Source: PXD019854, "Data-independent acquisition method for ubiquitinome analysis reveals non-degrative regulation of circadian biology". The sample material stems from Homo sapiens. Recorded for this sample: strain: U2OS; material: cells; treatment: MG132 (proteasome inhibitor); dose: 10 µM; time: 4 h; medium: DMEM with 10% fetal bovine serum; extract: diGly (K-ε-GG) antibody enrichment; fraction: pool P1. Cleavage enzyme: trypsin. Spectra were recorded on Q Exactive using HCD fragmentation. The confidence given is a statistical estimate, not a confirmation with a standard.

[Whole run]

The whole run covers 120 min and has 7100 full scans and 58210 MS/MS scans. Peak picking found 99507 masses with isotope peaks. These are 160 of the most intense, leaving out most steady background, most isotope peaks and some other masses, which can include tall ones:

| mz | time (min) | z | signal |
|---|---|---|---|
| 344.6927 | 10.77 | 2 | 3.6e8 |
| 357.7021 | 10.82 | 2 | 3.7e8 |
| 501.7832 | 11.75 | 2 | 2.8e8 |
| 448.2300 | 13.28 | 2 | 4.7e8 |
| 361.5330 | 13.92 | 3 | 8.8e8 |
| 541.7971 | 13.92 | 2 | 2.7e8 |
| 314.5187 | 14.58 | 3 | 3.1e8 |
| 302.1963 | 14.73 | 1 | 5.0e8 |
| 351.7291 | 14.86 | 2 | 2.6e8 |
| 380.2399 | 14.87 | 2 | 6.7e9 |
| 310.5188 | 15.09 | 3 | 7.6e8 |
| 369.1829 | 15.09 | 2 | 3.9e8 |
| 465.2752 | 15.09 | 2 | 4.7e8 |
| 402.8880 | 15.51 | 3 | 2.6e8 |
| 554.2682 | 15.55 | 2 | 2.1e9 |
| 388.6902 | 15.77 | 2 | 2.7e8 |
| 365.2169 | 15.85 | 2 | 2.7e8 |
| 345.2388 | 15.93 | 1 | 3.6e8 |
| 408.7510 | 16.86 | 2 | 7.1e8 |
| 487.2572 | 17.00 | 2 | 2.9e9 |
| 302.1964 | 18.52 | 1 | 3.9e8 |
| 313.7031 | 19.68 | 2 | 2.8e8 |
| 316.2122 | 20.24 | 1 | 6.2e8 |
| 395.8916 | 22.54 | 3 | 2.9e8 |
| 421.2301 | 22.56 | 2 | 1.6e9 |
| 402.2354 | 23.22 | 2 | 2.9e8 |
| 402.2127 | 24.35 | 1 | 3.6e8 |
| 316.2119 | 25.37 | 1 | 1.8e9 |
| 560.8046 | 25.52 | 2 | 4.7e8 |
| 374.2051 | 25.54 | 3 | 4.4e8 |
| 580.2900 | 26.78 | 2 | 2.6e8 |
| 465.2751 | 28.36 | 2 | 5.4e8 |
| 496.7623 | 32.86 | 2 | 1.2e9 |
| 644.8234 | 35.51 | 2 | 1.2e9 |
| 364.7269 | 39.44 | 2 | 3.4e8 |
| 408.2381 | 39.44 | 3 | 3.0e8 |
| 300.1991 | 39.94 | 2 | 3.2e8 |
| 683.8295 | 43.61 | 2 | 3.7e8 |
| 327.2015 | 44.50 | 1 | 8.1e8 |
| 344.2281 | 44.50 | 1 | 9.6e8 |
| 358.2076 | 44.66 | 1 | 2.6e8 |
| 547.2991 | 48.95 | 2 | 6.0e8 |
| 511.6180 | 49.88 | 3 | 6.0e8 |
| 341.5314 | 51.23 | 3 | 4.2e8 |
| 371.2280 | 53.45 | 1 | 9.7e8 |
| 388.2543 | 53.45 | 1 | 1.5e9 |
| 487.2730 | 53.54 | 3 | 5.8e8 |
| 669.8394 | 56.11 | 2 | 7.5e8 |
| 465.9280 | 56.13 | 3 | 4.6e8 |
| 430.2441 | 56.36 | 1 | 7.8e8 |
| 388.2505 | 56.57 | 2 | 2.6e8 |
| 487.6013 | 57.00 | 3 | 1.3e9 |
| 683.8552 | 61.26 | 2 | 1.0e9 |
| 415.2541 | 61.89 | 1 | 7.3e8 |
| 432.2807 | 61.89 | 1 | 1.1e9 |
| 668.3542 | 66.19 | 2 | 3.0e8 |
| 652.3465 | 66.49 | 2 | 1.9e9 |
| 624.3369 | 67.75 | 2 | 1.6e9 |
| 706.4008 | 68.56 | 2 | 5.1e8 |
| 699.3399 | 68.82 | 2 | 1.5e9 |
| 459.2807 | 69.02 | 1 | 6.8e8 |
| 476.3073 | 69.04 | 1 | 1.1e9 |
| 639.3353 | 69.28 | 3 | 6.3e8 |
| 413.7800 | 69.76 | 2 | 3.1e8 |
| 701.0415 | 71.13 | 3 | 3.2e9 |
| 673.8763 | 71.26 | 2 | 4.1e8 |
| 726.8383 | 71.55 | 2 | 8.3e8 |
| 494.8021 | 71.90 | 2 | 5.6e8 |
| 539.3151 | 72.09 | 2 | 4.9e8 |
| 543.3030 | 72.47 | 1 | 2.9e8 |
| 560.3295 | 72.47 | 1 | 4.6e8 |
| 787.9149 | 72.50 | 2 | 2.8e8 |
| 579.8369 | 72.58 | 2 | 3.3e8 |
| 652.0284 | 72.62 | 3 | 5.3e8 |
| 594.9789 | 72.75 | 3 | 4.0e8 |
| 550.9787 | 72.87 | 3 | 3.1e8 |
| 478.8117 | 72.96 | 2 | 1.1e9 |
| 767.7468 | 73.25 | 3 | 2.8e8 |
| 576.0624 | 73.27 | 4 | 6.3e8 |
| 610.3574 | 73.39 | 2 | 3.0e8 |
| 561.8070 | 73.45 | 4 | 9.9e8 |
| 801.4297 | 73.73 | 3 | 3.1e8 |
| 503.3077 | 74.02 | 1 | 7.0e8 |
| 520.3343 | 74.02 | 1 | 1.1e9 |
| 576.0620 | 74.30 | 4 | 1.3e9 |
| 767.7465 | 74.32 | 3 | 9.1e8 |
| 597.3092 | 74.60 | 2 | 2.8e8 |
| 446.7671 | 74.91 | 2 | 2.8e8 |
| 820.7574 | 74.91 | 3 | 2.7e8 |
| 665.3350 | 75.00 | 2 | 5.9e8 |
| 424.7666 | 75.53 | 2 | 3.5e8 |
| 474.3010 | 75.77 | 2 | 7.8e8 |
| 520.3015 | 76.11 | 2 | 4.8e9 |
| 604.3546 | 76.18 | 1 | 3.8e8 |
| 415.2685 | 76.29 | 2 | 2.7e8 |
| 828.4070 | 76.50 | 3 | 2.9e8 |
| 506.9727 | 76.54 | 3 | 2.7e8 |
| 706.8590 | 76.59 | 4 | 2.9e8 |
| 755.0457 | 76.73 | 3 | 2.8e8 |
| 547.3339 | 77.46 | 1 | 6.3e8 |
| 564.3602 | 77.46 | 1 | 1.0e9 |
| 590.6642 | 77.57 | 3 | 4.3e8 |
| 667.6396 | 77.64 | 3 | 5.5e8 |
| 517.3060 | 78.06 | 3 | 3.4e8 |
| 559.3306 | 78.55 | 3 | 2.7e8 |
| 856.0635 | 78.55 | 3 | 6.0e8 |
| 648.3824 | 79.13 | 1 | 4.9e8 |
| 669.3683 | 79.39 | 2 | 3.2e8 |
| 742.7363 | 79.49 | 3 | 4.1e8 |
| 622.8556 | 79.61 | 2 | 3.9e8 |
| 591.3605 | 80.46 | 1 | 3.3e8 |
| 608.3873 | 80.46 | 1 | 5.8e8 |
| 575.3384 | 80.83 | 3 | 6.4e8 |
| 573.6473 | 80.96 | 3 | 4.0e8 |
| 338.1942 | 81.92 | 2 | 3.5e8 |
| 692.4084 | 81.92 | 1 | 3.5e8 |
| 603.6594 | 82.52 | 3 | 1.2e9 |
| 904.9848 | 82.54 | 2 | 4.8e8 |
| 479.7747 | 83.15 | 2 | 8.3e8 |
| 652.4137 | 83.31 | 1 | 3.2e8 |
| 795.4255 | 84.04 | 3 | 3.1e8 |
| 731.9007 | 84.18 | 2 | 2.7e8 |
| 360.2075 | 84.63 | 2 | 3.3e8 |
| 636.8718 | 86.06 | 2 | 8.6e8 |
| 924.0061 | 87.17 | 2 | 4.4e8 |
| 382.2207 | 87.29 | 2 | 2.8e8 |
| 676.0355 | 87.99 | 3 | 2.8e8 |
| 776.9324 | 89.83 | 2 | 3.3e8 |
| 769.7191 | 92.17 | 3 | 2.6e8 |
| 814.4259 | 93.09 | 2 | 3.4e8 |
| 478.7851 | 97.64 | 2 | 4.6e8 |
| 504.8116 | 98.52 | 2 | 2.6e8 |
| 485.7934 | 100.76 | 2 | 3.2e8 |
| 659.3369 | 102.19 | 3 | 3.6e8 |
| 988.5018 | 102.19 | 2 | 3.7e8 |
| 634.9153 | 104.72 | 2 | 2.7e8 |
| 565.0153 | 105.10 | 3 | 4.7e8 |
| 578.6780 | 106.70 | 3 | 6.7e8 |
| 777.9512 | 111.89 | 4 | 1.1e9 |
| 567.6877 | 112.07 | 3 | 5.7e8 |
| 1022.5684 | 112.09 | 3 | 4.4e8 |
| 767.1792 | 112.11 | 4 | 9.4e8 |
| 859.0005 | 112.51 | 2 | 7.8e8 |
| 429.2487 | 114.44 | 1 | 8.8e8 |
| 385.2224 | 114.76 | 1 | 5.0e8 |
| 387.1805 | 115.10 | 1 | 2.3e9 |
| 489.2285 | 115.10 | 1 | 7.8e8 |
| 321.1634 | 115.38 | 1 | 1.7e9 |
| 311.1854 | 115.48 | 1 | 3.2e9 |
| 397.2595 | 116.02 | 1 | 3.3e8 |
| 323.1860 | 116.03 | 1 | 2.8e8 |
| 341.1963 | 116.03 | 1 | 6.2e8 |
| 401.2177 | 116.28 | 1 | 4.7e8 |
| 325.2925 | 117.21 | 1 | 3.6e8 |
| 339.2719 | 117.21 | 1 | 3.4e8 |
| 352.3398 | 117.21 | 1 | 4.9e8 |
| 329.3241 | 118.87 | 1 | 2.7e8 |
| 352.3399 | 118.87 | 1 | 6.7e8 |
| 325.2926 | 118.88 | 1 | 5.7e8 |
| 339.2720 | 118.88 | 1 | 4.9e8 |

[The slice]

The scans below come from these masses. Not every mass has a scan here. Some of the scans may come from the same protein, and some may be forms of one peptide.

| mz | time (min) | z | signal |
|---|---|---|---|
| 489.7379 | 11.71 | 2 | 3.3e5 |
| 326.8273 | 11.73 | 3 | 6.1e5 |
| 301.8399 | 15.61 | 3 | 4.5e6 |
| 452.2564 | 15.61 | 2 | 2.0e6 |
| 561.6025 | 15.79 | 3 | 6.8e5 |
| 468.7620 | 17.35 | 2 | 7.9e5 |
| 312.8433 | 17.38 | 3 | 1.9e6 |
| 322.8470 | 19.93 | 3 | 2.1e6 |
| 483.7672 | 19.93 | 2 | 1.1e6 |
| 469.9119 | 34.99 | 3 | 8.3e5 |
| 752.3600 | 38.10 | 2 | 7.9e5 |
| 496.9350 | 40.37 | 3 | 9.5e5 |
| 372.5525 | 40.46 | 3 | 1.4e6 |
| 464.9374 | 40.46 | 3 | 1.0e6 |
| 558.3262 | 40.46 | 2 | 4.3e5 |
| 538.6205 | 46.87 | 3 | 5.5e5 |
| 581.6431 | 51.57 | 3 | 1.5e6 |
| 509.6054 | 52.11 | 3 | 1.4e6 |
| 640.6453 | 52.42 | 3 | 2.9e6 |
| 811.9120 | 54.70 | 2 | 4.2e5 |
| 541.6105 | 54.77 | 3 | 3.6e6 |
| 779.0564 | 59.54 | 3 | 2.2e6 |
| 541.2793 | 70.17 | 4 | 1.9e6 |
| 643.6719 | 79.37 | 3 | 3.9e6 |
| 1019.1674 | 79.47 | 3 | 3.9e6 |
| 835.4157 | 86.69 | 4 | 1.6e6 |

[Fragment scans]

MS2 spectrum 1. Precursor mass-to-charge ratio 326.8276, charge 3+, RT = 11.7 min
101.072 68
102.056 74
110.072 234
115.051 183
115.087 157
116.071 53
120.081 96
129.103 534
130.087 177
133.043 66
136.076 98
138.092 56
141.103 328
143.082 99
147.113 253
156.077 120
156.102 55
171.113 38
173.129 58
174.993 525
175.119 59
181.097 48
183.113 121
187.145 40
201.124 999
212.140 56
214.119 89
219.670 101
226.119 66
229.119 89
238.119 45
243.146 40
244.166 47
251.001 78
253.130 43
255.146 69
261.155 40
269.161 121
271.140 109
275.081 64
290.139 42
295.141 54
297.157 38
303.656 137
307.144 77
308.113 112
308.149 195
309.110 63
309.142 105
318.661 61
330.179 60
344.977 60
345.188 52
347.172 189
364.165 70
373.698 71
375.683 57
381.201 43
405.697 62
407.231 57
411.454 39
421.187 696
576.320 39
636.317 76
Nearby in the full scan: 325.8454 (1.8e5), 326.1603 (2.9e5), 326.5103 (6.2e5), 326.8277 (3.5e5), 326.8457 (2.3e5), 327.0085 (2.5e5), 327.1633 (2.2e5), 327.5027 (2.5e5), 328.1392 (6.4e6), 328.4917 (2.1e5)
Match: DLSK(+114.04)GGC(+57.02)K
Confidence: 85%
Could also be: anything else, 15%
Source protein: CDK5 regulatory subunit-associated protein 2 (CDK5RAP2, Q96SN8)
Annotation:
a(2) 201.12
y(4) 421.19
y(1)-18 129.10
y(1) 147.11
y(1)-17 130.09
b(2) 229.12
y(2) 307.14
y(3) 364.17
C(cam) immonium 133.04
internal GGC(+57.02) 275.08
y(6)^2 375.68

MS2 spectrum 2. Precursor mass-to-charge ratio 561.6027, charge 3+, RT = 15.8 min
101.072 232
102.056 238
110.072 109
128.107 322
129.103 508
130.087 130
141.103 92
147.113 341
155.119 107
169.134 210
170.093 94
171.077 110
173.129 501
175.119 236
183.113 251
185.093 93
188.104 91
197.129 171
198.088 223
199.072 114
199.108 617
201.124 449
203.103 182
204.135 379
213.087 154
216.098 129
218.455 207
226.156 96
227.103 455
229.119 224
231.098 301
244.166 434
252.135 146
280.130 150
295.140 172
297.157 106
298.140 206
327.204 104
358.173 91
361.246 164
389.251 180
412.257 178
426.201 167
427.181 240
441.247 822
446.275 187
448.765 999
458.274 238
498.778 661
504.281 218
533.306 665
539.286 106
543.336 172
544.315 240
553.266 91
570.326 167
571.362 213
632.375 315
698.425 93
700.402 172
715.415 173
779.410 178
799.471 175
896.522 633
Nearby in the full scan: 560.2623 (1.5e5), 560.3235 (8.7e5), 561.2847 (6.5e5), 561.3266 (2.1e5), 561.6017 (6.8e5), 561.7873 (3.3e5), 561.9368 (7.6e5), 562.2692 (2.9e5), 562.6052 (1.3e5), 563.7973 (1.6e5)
Match: VTETEDTQM(+15.99)VSK(+114.04)GK
Confidence: 99%
Source protein: Microtubule-associated tumor suppressor 1 (MTUS1, Q9ULD2)
Annotation:
y(4) 533.31
y(1)-18 129.10
a(2) 173.13
b(2) 201.12
y(2) 204.14
y(1) 147.11
y(5) 632.38
b(2)-18 183.11
E immonium 102.06
Q immonium 101.07
y(3) 446.28
y(6) 779.41
y(6)-64 715.42
y(1)-17 130.09
y(9)-18^2 553.27

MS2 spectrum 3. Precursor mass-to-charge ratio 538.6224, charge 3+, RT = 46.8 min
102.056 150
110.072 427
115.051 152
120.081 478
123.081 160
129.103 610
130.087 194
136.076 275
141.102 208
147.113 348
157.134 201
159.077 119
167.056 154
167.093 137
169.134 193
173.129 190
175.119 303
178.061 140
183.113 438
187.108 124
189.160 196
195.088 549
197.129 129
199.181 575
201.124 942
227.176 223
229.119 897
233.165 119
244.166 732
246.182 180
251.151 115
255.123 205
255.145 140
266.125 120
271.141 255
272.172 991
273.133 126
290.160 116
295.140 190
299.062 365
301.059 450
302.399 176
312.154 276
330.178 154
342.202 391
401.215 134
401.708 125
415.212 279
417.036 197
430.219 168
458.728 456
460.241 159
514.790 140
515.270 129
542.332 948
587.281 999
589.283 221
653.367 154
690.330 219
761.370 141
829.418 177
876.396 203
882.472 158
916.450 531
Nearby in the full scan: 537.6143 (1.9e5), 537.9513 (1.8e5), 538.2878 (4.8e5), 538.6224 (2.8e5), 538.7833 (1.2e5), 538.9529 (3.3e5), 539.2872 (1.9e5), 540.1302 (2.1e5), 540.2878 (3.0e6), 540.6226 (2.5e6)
Match: K(+114.04)VSIPVDATESEPK
Confidence: 90%
Source protein: Cotranscriptional regulator ARB2A (ARB2A, Q8WUF8)
Annotation:
b(4) 542.33
y(2) 244.17
y(1)-18 129.10
y(1) 147.11
y(5) 589.28
y(6) 690.33
y(8) 876.40
y(1)-17 130.09
y(4) 460.24
E immonium 102.06
y(7) 761.37
y(3)^2 187.11

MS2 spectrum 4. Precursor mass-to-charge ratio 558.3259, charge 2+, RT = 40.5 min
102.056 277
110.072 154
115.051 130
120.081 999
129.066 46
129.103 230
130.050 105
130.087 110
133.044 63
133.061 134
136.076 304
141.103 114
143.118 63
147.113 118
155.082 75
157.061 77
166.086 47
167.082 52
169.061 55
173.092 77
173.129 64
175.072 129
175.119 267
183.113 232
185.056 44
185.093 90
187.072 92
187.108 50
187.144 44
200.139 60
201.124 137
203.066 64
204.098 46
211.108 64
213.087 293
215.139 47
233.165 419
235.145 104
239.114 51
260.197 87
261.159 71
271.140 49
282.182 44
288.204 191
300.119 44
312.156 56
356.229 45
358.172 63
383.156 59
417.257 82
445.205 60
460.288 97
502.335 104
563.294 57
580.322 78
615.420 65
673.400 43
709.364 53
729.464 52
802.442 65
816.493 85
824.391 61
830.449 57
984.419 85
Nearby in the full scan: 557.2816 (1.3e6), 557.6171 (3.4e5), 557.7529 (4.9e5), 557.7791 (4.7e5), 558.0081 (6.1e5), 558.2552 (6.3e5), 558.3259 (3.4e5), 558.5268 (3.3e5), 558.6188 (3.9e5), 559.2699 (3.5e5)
Match: EGLSNIK(+114.04)LK
Confidence: 90%
Source protein: EEF1A lysine methyltransferase 2 (EEF1AKMT2, Q5JPI9)
Annotation:
a(1) 102.06
y(1)-18 129.10
y(1) 147.11
y(1)-17 130.09
y(3) 502.34
b(2) 187.07
y(2) 260.20
y(6) 816.49
y(4) 615.42
b(2)-18 169.06
y(5) 729.46

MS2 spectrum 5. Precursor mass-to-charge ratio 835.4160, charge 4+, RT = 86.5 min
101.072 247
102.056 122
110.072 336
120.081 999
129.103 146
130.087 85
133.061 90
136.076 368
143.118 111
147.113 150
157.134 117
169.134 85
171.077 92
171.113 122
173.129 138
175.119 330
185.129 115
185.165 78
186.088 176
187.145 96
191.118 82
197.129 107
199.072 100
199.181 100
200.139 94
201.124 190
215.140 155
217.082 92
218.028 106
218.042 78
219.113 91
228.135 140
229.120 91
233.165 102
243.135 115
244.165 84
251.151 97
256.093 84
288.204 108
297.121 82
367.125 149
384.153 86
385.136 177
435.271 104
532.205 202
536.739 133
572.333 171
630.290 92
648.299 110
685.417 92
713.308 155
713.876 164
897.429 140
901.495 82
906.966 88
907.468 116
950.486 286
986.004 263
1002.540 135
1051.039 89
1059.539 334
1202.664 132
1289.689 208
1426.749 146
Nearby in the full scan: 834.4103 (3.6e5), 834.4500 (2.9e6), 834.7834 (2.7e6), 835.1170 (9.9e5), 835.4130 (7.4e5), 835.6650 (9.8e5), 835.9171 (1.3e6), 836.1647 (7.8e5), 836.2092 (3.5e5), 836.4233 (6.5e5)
Match: QGSEFVQGSTSIFASGSELHSSLTSEIHFLR
Confidence: 99%
Source protein: CDK5 regulatory subunit-associated protein 2 (CDK5RAP2, Q96SN8)
Annotation:
F immonium 120.08
H immonium 110.07
y(19)^2 1059.54
y(1) 175.12
y(17)^2 950.49
y(18)^2 986.00
a(1) 101.07
y(11) 1289.69
b(5)-17 532.21
internal SI 201.12
b(4)-17 385.14
b(2) 186.09
y(4) 572.33
y(12)^2 713.88
internal LT 215.14
y(12) 1426.75
internal VQ 228.14
internal SI-28 173.13
y(8) 1002.54
y(10) 1202.66
E immonium 102.06
y(16)^2 iso1 907.47
internal EL 243.14
b(6) 648.30
y(2) 288.20
internal LT-18 197.13
y(3) 435.27
internal SE-18 199.07
internal LH 251.15
internal LT-28 187.15
internal VQ-28 200.14
internal SE 217.08
b(6)-18 630.29
y(5) 685.42
internal FA 219.11
y(16)^2 906.97
b(4)-18 384.15
b(3)-17 256.09
internal FA-28 191.12
y(7) 901.50

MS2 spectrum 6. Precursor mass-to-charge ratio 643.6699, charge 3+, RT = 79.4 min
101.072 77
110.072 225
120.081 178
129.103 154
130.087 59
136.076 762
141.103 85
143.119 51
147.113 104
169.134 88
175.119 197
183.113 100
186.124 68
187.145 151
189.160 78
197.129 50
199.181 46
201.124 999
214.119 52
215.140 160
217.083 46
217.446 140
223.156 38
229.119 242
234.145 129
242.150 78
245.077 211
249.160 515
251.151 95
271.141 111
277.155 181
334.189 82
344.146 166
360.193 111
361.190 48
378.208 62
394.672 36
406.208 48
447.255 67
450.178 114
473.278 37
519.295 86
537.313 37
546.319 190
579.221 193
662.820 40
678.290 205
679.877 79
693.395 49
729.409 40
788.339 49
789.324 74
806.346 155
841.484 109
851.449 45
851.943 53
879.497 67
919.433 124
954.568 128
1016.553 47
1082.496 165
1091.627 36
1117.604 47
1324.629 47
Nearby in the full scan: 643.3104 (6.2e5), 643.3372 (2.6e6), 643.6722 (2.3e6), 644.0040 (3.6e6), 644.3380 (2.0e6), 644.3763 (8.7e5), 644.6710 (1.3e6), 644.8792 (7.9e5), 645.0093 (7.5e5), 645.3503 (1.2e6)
Match: LYTLIK(+114.04)YLQVEC(+57.02)DR at M+1
Confidence: 99%
Source protein: Conserved oligomeric Golgi complex subunit 4 (COG4, Q9H9E3)
Annotation:
Y immonium 136.08
a(2) 249.16
y(5) 678.29
y(1) 175.12
y(4) 579.22
b(2) 277.16
y(8) 1082.50
y(6) 806.35
y(7) 919.43
y(3) 450.18
b(3)-18 360.19
internal IK(+114.04)Y 519.30
Q immonium 101.07
y(6)-17 789.32
y(6)-18 788.34
y(9) 1324.63
y(9)^2 662.82
b(4)-18 473.28
y(6)-18^2 394.67

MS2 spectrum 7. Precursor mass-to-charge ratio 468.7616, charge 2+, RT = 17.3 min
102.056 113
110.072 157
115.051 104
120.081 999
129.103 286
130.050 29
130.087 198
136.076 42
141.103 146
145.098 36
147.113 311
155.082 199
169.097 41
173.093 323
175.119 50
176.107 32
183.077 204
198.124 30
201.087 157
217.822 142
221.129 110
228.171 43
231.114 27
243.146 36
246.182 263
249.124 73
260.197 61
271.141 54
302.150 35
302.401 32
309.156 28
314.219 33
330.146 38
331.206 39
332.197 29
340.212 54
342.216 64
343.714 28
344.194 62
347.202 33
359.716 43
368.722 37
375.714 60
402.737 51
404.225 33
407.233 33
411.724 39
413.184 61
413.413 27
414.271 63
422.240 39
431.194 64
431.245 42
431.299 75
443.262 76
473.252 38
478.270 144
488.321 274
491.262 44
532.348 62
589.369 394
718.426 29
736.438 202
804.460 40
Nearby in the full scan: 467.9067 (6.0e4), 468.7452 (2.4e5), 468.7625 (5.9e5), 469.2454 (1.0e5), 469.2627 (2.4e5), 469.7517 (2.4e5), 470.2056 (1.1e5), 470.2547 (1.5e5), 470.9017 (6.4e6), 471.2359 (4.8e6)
Match: EAFTK(+114.04)VK
Confidence: 90%
Source protein: Centrosome-associated protein 350 (CEP350, Q5VT06)
Annotation:
F immonium 120.08
y(4) 589.37
a(2) 173.09
y(1) 147.11
y(1)-18 129.10
y(3) 488.32
y(2) 246.18
b(2)-18 183.08
y(5) 736.44
y(1)-17 130.09
b(2) 201.09
a(1) 102.06
internal FT-28 221.13
internal TK(+114.04)V 443.26
internal FT 249.12
internal K(+114.04)V 342.22
b(4)-18 431.19
internal TK(+114.04) 344.19
internal FTK(+114.04) 491.26
y(2)-18 228.17
y(5)-18^2 359.72
b(3)-18 330.15
internal FTK(+114.04)-18 473.25
y(5)^2 368.72
internal K(+114.04)V-28 314.22
y(5)-18 718.43
internal FT-18 231.11

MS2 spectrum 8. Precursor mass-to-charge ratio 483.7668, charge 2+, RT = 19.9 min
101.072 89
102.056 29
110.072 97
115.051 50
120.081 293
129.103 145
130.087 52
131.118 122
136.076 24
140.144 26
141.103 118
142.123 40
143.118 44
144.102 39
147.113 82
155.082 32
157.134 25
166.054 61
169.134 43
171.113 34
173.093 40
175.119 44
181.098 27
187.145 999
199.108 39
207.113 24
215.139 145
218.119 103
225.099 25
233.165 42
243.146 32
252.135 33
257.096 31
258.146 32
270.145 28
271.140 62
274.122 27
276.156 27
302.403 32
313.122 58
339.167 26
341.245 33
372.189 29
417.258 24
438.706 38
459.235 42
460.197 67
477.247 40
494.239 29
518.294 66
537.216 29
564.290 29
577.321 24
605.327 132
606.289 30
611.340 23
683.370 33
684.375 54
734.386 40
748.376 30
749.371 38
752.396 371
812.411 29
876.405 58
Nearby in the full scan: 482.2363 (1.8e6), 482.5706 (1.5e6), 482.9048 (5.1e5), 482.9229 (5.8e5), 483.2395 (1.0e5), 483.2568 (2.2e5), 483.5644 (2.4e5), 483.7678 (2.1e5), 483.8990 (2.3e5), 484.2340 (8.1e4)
Match: TIFSK(+114.04)EK
Confidence: 95%
Source protein: CDK5 regulatory subunit-associated protein 2 (CDK5RAP2, Q96SN8)
Annotation:
a(2) 187.15
y(5) 752.40
F immonium 120.08
b(2) 215.14
y(1)-18 129.10
y(4) 605.33
y(1) 147.11
y(3) 518.29
y(1)-17 130.09
internal FSK(+114.04)-18 459.24
internal FSK(+114.04) 477.25
y(5)-18 734.39
y(2)-18 258.15
internal FSK(+114.04)E 606.29
internal K(+114.04)E 372.19
E immonium 102.06
y(2) 276.16

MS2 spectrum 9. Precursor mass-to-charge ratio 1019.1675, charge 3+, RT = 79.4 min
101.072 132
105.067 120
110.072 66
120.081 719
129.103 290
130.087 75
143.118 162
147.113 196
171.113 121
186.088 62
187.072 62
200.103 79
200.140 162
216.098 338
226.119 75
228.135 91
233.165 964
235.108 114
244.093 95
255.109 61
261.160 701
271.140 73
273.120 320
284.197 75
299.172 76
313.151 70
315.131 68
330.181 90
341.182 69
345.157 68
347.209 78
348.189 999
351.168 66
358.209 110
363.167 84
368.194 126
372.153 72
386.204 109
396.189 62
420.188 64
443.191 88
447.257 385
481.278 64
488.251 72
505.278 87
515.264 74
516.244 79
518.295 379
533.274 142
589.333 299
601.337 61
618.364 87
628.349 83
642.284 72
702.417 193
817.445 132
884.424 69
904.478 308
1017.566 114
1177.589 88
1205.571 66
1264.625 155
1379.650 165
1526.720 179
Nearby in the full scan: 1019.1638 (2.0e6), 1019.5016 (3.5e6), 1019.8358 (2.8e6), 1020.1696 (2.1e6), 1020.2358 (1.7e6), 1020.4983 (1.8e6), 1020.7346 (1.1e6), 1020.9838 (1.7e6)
Match: LFSQGIGGEQAQAK(+114.04)FDSC(+57.02)LSDLAAVSNK
Confidence: 99%
Source protein: Conserved oligomeric Golgi complex subunit 4 (COG4, Q9H9E3)
Annotation:
b(3) 348.19
a(2) 233.17
F immonium 120.08
b(2) 261.16
y(4) 447.26
y(5) 518.30
internal SQ 216.10
internal SQG 273.12
y(9) 904.48
y(6) 589.33
y(1)-18 129.10
y(1) 147.11
y(7) 702.42
y(14) 1526.72
y(13) 1379.65
internal GI-28 143.12
y(12) 1264.63
b(5) 533.27
y(8) 817.45
Q immonium 101.07
internal GI 171.11
internal FS 235.11
y(10) 1017.57
internal SQGI 386.20
internal GGE 244.09
internal GIG 228.14
b(3)-18 330.18
y(11) 1177.59
a(5) 505.28
internal FSQ 363.17
b(6)-18 628.35
b(5)-17 516.24
internal QA 200.10
internal QGI 299.17
y(1)-17 130.09
b(5)-18 515.26
internal AQA 271.14
internal GGEQ 372.15
internal FSQ-18 345.16
internal GEQ 315.13
y(22)^2 1205.57
internal FSQG 420.19
internal QG 186.09
internal GE 187.07
internal SQG-18 255.11

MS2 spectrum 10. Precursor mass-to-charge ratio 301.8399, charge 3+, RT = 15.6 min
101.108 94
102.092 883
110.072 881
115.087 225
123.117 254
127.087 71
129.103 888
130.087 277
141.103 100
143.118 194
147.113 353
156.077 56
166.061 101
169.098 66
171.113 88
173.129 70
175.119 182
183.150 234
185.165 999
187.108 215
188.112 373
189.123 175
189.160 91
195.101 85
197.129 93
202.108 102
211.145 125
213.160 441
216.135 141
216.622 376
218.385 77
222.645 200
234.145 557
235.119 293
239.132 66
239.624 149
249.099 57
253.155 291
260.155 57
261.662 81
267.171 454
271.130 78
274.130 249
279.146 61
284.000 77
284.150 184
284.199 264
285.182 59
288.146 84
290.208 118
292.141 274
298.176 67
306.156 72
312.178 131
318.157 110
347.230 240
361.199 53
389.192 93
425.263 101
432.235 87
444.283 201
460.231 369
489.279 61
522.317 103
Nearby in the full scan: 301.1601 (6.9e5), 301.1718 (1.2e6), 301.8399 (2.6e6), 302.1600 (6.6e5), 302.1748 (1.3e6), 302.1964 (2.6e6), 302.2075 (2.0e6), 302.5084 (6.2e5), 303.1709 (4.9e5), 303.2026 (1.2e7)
Match: GPHPAPLSK
Confidence: 99%
Source protein: CDK5 regulatory subunit-associated protein 2 (CDK5RAP2, Q96SN8)
Annotation:
y(1)-18 129.10
H immonium 110.07
y(2) 234.15
b(5) 460.23
y(1) 147.11
y(1)-17 130.09
b(3) 292.14
b(3)-18 274.13
y(3) 347.23
y(4) 444.28
y(4)^2 222.65
y(2)-18 216.14
K immonium 101.11
b(4) 389.19
a(5) 432.24
b(4)^2 195.10
internal HPA 306.16
a(2) 127.09
y(6)-17^2 298.18
b(6)^2 279.15
a(4) 361.20

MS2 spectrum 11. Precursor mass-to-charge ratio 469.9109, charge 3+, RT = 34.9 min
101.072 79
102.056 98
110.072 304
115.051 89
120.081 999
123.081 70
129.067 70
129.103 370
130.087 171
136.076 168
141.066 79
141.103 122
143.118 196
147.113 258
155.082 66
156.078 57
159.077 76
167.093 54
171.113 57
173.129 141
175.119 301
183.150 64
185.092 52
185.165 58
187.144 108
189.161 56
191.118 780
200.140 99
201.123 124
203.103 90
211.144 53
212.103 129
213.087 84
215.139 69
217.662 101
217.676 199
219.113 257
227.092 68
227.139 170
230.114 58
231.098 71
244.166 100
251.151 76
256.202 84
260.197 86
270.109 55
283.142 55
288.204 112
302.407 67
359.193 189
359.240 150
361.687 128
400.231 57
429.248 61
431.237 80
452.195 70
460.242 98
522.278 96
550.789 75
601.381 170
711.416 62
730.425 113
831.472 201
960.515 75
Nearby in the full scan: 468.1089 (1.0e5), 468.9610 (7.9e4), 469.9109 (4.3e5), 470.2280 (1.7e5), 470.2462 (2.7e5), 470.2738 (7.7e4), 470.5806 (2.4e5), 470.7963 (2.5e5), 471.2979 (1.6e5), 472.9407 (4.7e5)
Match: AFAGTETEK(+114.04)ALR
Confidence: 99%
Source protein: CDK5 regulatory subunit-associated protein 2 (CDK5RAP2, Q96SN8)
Annotation:
F immonium 120.08
a(2) 191.12
y(1) 175.12
b(2) 219.11
y(6) 831.47
y(4) 601.38
y(3) 359.24
internal AGT-18 212.10
y(5) 730.43
y(2) 288.20
E immonium 102.06
y(8)-18^2 522.28
y(7) 960.52
y(9)-18^2 550.79
internal AGT 230.11

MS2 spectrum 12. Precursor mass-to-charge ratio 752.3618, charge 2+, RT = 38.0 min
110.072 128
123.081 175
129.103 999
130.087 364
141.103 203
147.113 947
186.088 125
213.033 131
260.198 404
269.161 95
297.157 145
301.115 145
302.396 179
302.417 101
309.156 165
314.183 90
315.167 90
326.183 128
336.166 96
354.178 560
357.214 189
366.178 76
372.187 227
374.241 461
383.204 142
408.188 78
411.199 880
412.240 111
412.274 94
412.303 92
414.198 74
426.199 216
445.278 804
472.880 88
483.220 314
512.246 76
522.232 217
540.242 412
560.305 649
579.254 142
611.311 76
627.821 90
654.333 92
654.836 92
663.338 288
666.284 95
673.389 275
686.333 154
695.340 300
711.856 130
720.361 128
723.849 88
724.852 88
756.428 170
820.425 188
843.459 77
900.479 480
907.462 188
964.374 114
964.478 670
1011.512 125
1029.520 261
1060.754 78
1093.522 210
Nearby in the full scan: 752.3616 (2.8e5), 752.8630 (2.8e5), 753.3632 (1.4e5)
Match: (-17.03)-QGK(+114.04)EGSM(+15.99)IDANLK
Confidence: 98%
Source protein: Conserved oligomeric Golgi complex subunit 4 (COG4, Q9H9E3)
Annotation:
y(1)-18 129.10
y(1) 147.11
b(3) 411.20
y(4) 445.28
y(9) 964.48
y(5) 560.31
internal K(+114.04)E-18 354.18
y(9)-64 900.48
y(3) 374.24
b(4) 540.24
y(2) 260.20
y(1)-17 130.09
y(6) 673.39
y(10)-64 1029.52
internal K(+114.04)E 372.19
b(4)-18 522.23
y(10) 1093.52
y(3)-17 357.21
y(8) 907.46
y(7) 820.43
y(7)-64 756.43
internal DAN 301.12
b(5)-18 579.25
a(3) 383.20
precursor-64^2 720.36
internal AN 186.09
b(6)-18 666.28
y(8)-64 843.46
a(4) 512.25
internal IDAN 414.20

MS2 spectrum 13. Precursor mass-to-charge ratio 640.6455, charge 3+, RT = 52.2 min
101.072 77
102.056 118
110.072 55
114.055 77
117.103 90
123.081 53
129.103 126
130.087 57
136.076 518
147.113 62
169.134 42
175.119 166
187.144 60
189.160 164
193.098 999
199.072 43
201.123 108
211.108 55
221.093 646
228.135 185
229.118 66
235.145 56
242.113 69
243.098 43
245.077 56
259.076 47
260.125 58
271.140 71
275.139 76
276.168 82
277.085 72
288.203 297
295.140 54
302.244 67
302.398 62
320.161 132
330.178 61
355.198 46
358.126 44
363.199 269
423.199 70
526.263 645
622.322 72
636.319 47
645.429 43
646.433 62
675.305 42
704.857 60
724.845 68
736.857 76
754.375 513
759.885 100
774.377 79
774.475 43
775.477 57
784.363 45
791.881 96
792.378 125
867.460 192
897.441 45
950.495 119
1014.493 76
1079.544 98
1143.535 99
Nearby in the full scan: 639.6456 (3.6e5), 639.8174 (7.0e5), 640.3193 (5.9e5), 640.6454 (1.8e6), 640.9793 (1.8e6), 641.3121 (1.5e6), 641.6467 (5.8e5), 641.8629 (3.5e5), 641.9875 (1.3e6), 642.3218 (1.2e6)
Match: GYVQSK(+114.04)EM(+15.99)IDIYSTR
Confidence: 99%
Source protein: 26S proteasome non-ATPase regulatory subunit 3 (PSMD3, O43242)
Annotation:
a(2) 193.10
b(2) 221.09
y(4) 526.26
Y immonium 136.08
y(6) 754.38
y(3) 363.20
y(7) 867.46
internal VQ 228.14
y(1) 175.12
b(3) 320.16
y(12)-17^2 792.38
y(8)-64 950.50
E immonium 102.06
internal ID-28 201.12
y(9) 1143.54
y(9)-64 1079.54
y(12)-18^2 791.88
y(2) 276.17
Q immonium 101.07
y(8) 1014.49
y(11)^2 736.86
internal EM(+15.99) 277.09
y(5)-17 622.32
internal ID 229.12
internal SK(+114.04) 330.18
y(11)-64^2 704.86
internal EM(+15.99)-18 259.08

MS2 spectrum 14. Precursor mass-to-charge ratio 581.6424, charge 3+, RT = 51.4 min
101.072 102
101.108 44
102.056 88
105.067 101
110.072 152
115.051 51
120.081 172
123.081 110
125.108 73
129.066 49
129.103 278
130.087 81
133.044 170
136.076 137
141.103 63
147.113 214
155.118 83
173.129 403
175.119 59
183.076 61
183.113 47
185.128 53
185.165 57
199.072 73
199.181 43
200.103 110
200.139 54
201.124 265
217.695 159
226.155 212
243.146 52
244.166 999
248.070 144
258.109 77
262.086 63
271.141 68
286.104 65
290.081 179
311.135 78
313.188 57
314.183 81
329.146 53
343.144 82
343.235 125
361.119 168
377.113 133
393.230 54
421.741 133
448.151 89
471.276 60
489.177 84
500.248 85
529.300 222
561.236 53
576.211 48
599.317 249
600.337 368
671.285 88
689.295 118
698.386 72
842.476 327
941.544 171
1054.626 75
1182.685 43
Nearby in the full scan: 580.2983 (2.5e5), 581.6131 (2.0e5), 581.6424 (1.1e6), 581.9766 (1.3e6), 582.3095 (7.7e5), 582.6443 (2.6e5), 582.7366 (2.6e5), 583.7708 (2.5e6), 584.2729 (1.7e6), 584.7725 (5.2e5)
Match: LSC(+57.02)EAQLVK(+114.04)AGEVPK
Confidence: 99%
Source protein: CDK5 regulatory subunit-associated protein 2 (CDK5RAP2, Q96SN8)
Annotation:
y(2) 244.17
a(2) 173.13
y(6) 600.34
y(7) 842.48
y(1)-18 129.10
b(2) 201.12
y(5) 529.30
y(1) 147.11
y(2)-18 226.16
internal C(+57.02)E 290.08
y(8) 941.54
C(cam) immonium 133.04
internal C(+57.02)EA 361.12
internal SC(+57.02) 248.07
internal SC(+57.02)E 377.11
y(7)^2 421.74
y(3) 343.24
b(6) 689.30
internal AQ 200.10
Q immonium 101.07
internal SC(+57.02)EA 448.15
b(6)-18 671.29
E immonium 102.06
internal K(+114.04)AGE 500.25
internal C(+57.02)EAQ 489.18
b(3)-18 343.14
internal K(+114.04)A 314.18
y(1)-17 130.09
internal EAQ-18 311.14
internal AGE 258.11
y(9) 1054.63
internal C(+57.02)E-28 262.09
y(8)^2 471.28
internal AQL 313.19
b(5) 561.24
internal EAQ 329.15
internal AG 129.07
b(2)-18 183.11
K immonium 101.11
y(10) 1182.69

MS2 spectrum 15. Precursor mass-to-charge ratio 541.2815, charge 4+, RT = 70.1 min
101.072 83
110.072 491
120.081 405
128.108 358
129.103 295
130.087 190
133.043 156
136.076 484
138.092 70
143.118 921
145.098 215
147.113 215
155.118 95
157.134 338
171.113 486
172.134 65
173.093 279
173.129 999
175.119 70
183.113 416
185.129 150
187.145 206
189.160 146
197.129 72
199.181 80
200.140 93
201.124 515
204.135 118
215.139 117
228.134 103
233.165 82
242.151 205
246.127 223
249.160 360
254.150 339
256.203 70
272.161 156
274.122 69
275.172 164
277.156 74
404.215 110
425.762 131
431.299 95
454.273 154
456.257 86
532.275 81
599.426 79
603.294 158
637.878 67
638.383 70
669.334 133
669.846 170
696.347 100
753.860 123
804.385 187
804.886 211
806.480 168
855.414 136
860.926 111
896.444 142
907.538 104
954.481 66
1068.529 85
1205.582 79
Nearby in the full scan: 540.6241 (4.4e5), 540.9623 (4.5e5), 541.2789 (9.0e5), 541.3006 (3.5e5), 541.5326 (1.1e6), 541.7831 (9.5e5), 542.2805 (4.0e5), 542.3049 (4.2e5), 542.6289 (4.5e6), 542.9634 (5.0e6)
Match: VTAVALTDSVHNVWHQEAGK
Confidence: 99%
Source protein: Cotranscriptional regulator ARB2A (ARB2A, Q8WUF8)
Annotation:
a(2) 173.13
internal AV-28 143.12
b(2) 201.12
H immonium 110.07
internal AV 171.11
b(2)-18 183.11
b(3)-18 254.15
internal AL-28 157.13
y(1)-18 129.10
internal TA 173.09
internal TA-28 145.10
y(1) 147.11
y(14)^2 iso1 804.89
internal LT-28 187.15
internal AVA 242.15
y(1)-17 130.09
y(14)^2 804.39
y(3) 275.17
y(10)^2 603.29
b(3) 272.16
internal AL 185.13
y(16)^2 896.44
y(7) 855.41
y(6) 669.33
y(13)^2 753.86
y(2) 204.14
internal LT 215.14
y(15)^2 860.93
y(4) 404.22
y(12)^2 696.35
y(9) 1068.53
Q immonium 101.07
y(5) 532.28
y(10) 1205.58
internal LT-18 197.13
y(3)^2 138.09
b(7)-18 638.38
y(8) 954.48

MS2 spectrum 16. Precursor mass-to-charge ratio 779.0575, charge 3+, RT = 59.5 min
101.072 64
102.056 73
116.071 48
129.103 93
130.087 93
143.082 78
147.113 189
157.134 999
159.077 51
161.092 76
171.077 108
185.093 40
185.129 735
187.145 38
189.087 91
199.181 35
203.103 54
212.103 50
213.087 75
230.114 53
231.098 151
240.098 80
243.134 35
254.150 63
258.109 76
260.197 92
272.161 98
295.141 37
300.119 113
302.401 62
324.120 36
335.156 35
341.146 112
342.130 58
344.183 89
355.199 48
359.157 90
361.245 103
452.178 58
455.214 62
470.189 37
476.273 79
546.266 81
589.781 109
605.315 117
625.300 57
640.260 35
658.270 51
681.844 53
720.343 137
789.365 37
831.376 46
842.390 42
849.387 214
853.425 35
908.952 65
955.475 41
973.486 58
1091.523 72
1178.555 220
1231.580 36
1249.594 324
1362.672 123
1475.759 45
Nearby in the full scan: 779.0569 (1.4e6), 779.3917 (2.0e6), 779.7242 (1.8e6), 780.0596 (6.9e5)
Match: LASTEQTELLASK(+114.04)EDEDTIK
Confidence: 99%
Source protein: CDK5 regulatory subunit-associated protein 2 (CDK5RAP2, Q96SN8)
Annotation:
a(2) 157.13
b(2) 185.13
y(10) 1249.59
y(9) 1178.56
y(7) 849.39
y(1) 147.11
internal TE 231.10
y(6) 720.34
y(11) 1362.67
y(5) 605.32
internal TEQ-18 341.15
y(9)^2 589.78
internal ST-18 171.08
y(3) 361.25
b(3) 272.16
y(1)-18 129.10
y(1)-17 130.09
y(2) 260.20
internal ST 189.09
internal TEQ 359.16
internal TEL 344.18
y(8)^2 546.27
internal EQ-18 240.10
y(4) 476.27
internal ST-28 161.09
internal EQ 258.11
internal TE-18 213.09
E immonium 102.06
y(8) 1091.52
y(15)-17^2 908.95
Q immonium 101.07
b(3)-18 254.15
b(9) 973.49
y(10)^2 625.30
internal TE-28 203.10
internal QT 230.11
y(11)^2 681.84
internal AS 159.08
internal QT-18 212.10
b(4)-18 355.20
y(7)-18 831.38
y(12) 1475.76
b(8)-18 842.39
b(9)-18 955.48
y(10)-18 1231.58
y(14)^2 853.43
internal EL 243.13

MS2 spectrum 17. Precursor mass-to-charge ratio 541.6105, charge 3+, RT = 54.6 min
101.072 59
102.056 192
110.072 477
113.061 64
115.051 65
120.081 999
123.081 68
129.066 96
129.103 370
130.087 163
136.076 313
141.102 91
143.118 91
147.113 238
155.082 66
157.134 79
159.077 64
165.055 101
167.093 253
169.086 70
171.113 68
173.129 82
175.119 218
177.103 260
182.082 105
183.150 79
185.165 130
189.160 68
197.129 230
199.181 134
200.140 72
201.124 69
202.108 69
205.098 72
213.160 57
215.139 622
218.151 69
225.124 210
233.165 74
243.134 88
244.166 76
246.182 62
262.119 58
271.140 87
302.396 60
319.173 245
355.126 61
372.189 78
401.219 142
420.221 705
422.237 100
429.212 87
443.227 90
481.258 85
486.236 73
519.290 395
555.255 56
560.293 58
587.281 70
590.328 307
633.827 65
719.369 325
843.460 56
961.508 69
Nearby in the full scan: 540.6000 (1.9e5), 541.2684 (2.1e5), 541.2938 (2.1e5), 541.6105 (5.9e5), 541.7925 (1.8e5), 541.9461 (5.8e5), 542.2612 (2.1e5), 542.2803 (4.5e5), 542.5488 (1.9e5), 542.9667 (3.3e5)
Match: ELGFGSAK(+114.04)EAVTGSR
Confidence: 99%
Source protein: Lysyl oxidase homolog 2 (LOXL2, Q9Y4K0)
Annotation:
F immonium 120.08
y(4) 420.22
a(2) 215.14
y(5) 519.29
y(7) 719.37
y(6) 590.33
internal GF-28 177.10
y(3) 319.17
y(1) 175.12
b(2)-18 225.12
a(1) 102.06
internal SAK(+114.04) 401.22
internal LG-28 143.12
internal AK(+114.04)E 443.23
b(2) 243.13
b(4)-18 429.21
y(8)^2 481.26
internal VT-28 173.13
internal K(+114.04)E 372.19
b(5)-18 486.24
internal GF 205.10
y(8) 961.51
internal VT 201.12
internal LG 171.11
internal SA 159.08
y(10)^2 560.29
internal GFG 262.12

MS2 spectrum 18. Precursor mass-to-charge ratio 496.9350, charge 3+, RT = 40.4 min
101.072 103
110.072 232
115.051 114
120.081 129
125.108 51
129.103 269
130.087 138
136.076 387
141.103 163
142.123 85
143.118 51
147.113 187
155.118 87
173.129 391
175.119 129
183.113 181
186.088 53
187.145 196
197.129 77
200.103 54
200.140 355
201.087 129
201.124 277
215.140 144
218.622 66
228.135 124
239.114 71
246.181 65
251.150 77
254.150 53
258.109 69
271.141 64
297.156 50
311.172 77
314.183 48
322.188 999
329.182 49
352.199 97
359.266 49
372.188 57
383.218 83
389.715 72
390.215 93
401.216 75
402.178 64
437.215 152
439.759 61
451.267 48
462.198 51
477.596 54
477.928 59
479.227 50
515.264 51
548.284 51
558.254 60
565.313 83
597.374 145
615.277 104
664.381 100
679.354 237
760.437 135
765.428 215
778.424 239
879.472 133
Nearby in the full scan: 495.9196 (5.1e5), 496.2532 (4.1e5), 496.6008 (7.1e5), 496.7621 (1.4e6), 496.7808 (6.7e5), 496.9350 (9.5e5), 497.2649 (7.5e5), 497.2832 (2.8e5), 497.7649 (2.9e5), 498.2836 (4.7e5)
Match: K(+114.04)EQDIYTHLVK at M+1
Confidence: 95%
Source protein: CDK5 regulatory subunit-associated protein 2 (CDK5RAP2, Q96SN8)
Annotation:
Y immonium 136.08
y(1)-18 129.10
H immonium 110.07
y(1) 147.11
y(5) 597.37
y(1)-17 130.09
y(6) 760.44
b(4) 615.28
Q immonium 101.07
y(2) 246.18
b(2) 372.19
y(3) 359.27

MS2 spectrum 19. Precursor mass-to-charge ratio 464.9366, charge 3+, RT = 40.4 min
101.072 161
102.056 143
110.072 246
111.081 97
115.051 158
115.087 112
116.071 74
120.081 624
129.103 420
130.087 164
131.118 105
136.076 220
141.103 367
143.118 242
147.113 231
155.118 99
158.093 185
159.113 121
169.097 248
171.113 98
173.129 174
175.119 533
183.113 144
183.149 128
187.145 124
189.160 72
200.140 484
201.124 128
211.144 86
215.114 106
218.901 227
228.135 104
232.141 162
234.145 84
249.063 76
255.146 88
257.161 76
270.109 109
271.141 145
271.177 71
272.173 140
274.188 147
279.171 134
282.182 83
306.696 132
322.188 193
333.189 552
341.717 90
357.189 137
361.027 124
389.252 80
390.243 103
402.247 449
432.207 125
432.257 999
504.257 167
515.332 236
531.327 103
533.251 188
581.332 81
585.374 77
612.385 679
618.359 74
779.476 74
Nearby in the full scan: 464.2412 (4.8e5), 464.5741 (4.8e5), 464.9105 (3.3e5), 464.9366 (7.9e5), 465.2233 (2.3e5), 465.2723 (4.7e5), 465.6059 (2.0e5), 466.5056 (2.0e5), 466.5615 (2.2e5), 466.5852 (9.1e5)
Match: APLK(+114.04)QEPLQVR
Confidence: 99%
Source protein: Proton-coupled zinc antiporter SLC30A9, mitochondrial (SLC30A9, Q6PML9)
Annotation:
y(5) 612.39
y(1) 175.12
y(3) 402.25
a(2) 141.10
b(2) 169.10
y(4) 515.33
y(1)-17 158.09
Q immonium 101.07
y(2) 274.19
E immonium 102.06
y(5)^2 306.70
b(3) 282.18
y(2)-17 257.16

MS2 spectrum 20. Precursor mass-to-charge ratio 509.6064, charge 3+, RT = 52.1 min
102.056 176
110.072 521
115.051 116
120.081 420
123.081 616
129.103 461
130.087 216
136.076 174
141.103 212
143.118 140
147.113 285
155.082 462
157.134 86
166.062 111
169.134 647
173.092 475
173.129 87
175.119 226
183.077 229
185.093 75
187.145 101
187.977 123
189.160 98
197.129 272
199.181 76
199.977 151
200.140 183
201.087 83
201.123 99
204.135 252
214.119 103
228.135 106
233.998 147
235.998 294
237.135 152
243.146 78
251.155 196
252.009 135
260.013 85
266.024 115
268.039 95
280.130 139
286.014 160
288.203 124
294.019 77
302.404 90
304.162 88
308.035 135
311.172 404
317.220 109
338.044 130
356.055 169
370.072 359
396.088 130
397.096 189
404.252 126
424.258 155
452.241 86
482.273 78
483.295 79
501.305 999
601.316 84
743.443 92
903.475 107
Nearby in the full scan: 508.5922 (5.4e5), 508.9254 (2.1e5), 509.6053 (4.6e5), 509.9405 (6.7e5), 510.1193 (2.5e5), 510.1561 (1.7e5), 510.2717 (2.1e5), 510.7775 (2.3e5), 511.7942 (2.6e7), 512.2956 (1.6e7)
Match: EAPVNLC(+57.02)K(+114.04)PSLGK
Confidence: 99%
Source protein: Microtubule-associated tumor suppressor 1 (MTUS1, Q9ULD2)
Annotation:
y(5) 501.31
a(2) 173.09
y(1)-18 129.10
internal PVN 311.17
y(1) 147.11
y(2) 204.14
b(2)-18 183.08
y(1)-17 130.09
y(5)^2 251.16
a(1) 102.06
internal PVNL 424.26
b(3)-18 280.13
y(4) 404.25
y(3) 317.22
y(7) 903.48
y(6) 743.44
y(7)^2 452.24
b(2) 201.09
y(5)-18 483.30

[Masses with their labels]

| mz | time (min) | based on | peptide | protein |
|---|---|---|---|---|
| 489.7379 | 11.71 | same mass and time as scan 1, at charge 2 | DLSK(+114.04)GGC(+57.02)K | CDK5RAP2 |
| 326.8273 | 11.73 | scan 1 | DLSK(+114.04)GGC(+57.02)K | CDK5RAP2 |
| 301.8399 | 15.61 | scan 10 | GPHPAPLSK | CDK5RAP2 |
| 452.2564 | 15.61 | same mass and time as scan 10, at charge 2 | GPHPAPLSK | CDK5RAP2 |
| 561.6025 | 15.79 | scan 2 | VTETEDTQM(+15.99)VSK(+114.04)GK | MTUS1 |
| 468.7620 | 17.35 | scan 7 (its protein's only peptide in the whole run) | EAFTK(+114.04)VK | CEP350 (rests on one peptide) |
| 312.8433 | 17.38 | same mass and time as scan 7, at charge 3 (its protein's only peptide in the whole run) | EAFTK(+114.04)VK | CEP350 (rests on one peptide) |
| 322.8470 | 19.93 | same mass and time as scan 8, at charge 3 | TIFSK(+114.04)EK | CDK5RAP2 |
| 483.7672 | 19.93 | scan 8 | TIFSK(+114.04)EK | CDK5RAP2 |
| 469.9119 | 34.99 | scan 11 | AFAGTETEK(+114.04)ALR | CDK5RAP2 |
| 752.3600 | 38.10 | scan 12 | (-17.03)-QGK(+114.04)EGSM(+15.99)IDANLK | COG4 |
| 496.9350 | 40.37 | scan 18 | K(+114.04)EQDIYTHLVK at M+1 | CDK5RAP2 |
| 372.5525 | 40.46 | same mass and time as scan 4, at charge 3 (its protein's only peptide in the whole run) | EGLSNIK(+114.04)LK | EEF1AKMT2 (rests on one peptide) |
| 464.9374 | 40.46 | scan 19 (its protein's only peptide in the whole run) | APLK(+114.04)QEPLQVR | SLC30A9 (rests on one peptide) |
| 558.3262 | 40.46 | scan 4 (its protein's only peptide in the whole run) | EGLSNIK(+114.04)LK | EEF1AKMT2 (rests on one peptide) |
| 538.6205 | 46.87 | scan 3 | K(+114.04)VSIPVDATESEPK | ARB2A |
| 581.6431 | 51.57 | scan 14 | LSC(+57.02)EAQLVK(+114.04)AGEVPK | CDK5RAP2 |
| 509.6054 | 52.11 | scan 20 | EAPVNLC(+57.02)K(+114.04)PSLGK | MTUS1 |
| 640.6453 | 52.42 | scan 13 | GYVQSK(+114.04)EM(+15.99)IDIYSTR | PSMD3 |
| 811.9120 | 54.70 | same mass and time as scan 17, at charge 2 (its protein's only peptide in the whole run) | ELGFGSAK(+114.04)EAVTGSR | LOXL2 (rests on one peptide) |
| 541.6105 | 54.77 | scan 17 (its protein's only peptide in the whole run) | ELGFGSAK(+114.04)EAVTGSR | LOXL2 (rests on one peptide) |
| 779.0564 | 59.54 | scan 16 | LASTEQTELLASK(+114.04)EDEDTIK | CDK5RAP2 |
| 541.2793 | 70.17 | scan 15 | VTAVALTDSVHNVWHQEAGK | ARB2A |
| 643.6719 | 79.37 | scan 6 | LYTLIK(+114.04)YLQVEC(+57.02)DR at M+1 | COG4 |
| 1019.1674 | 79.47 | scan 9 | LFSQGIGGEQAQAK(+114.04)FDSC(+57.02)LSDLAAVSNK | COG4 |
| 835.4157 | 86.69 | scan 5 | QGSEFVQGSTSIFASGSELHSSLTSEIHFLR | CDK5RAP2 |

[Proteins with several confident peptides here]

- Scans 1, 5, 8, 10, 11, 14, 16 and 18: 8 peptides of CDK5 regulatory subunit-associated protein 2 (CDK5RAP2, Q96SN8). These scans cover residues 181-192, 538-544, 559-569, 695-714, 738-745, 851-865, 1426-1456 and 1770-1778 of its 1893 residues.
- Scans 2 and 20: 2 peptides of Microtubule-associated tumor suppressor 1 (MTUS1, Q9ULD2). These scans cover residues 371-384 and 469-481 of its 1270 residues.
- Scans 3 and 15: 2 peptides of Cotranscriptional regulator ARB2A (ARB2A, Q8WUF8). These scans cover residues 121-134 and 314-333 of its 416 residues.
- Scans 6, 9 and 12: 3 peptides of Conserved oligomeric Golgi complex subunit 4 (COG4, Q9H9E3). These scans cover residues 174-186, 299-312 and 572-599 of its 785 residues.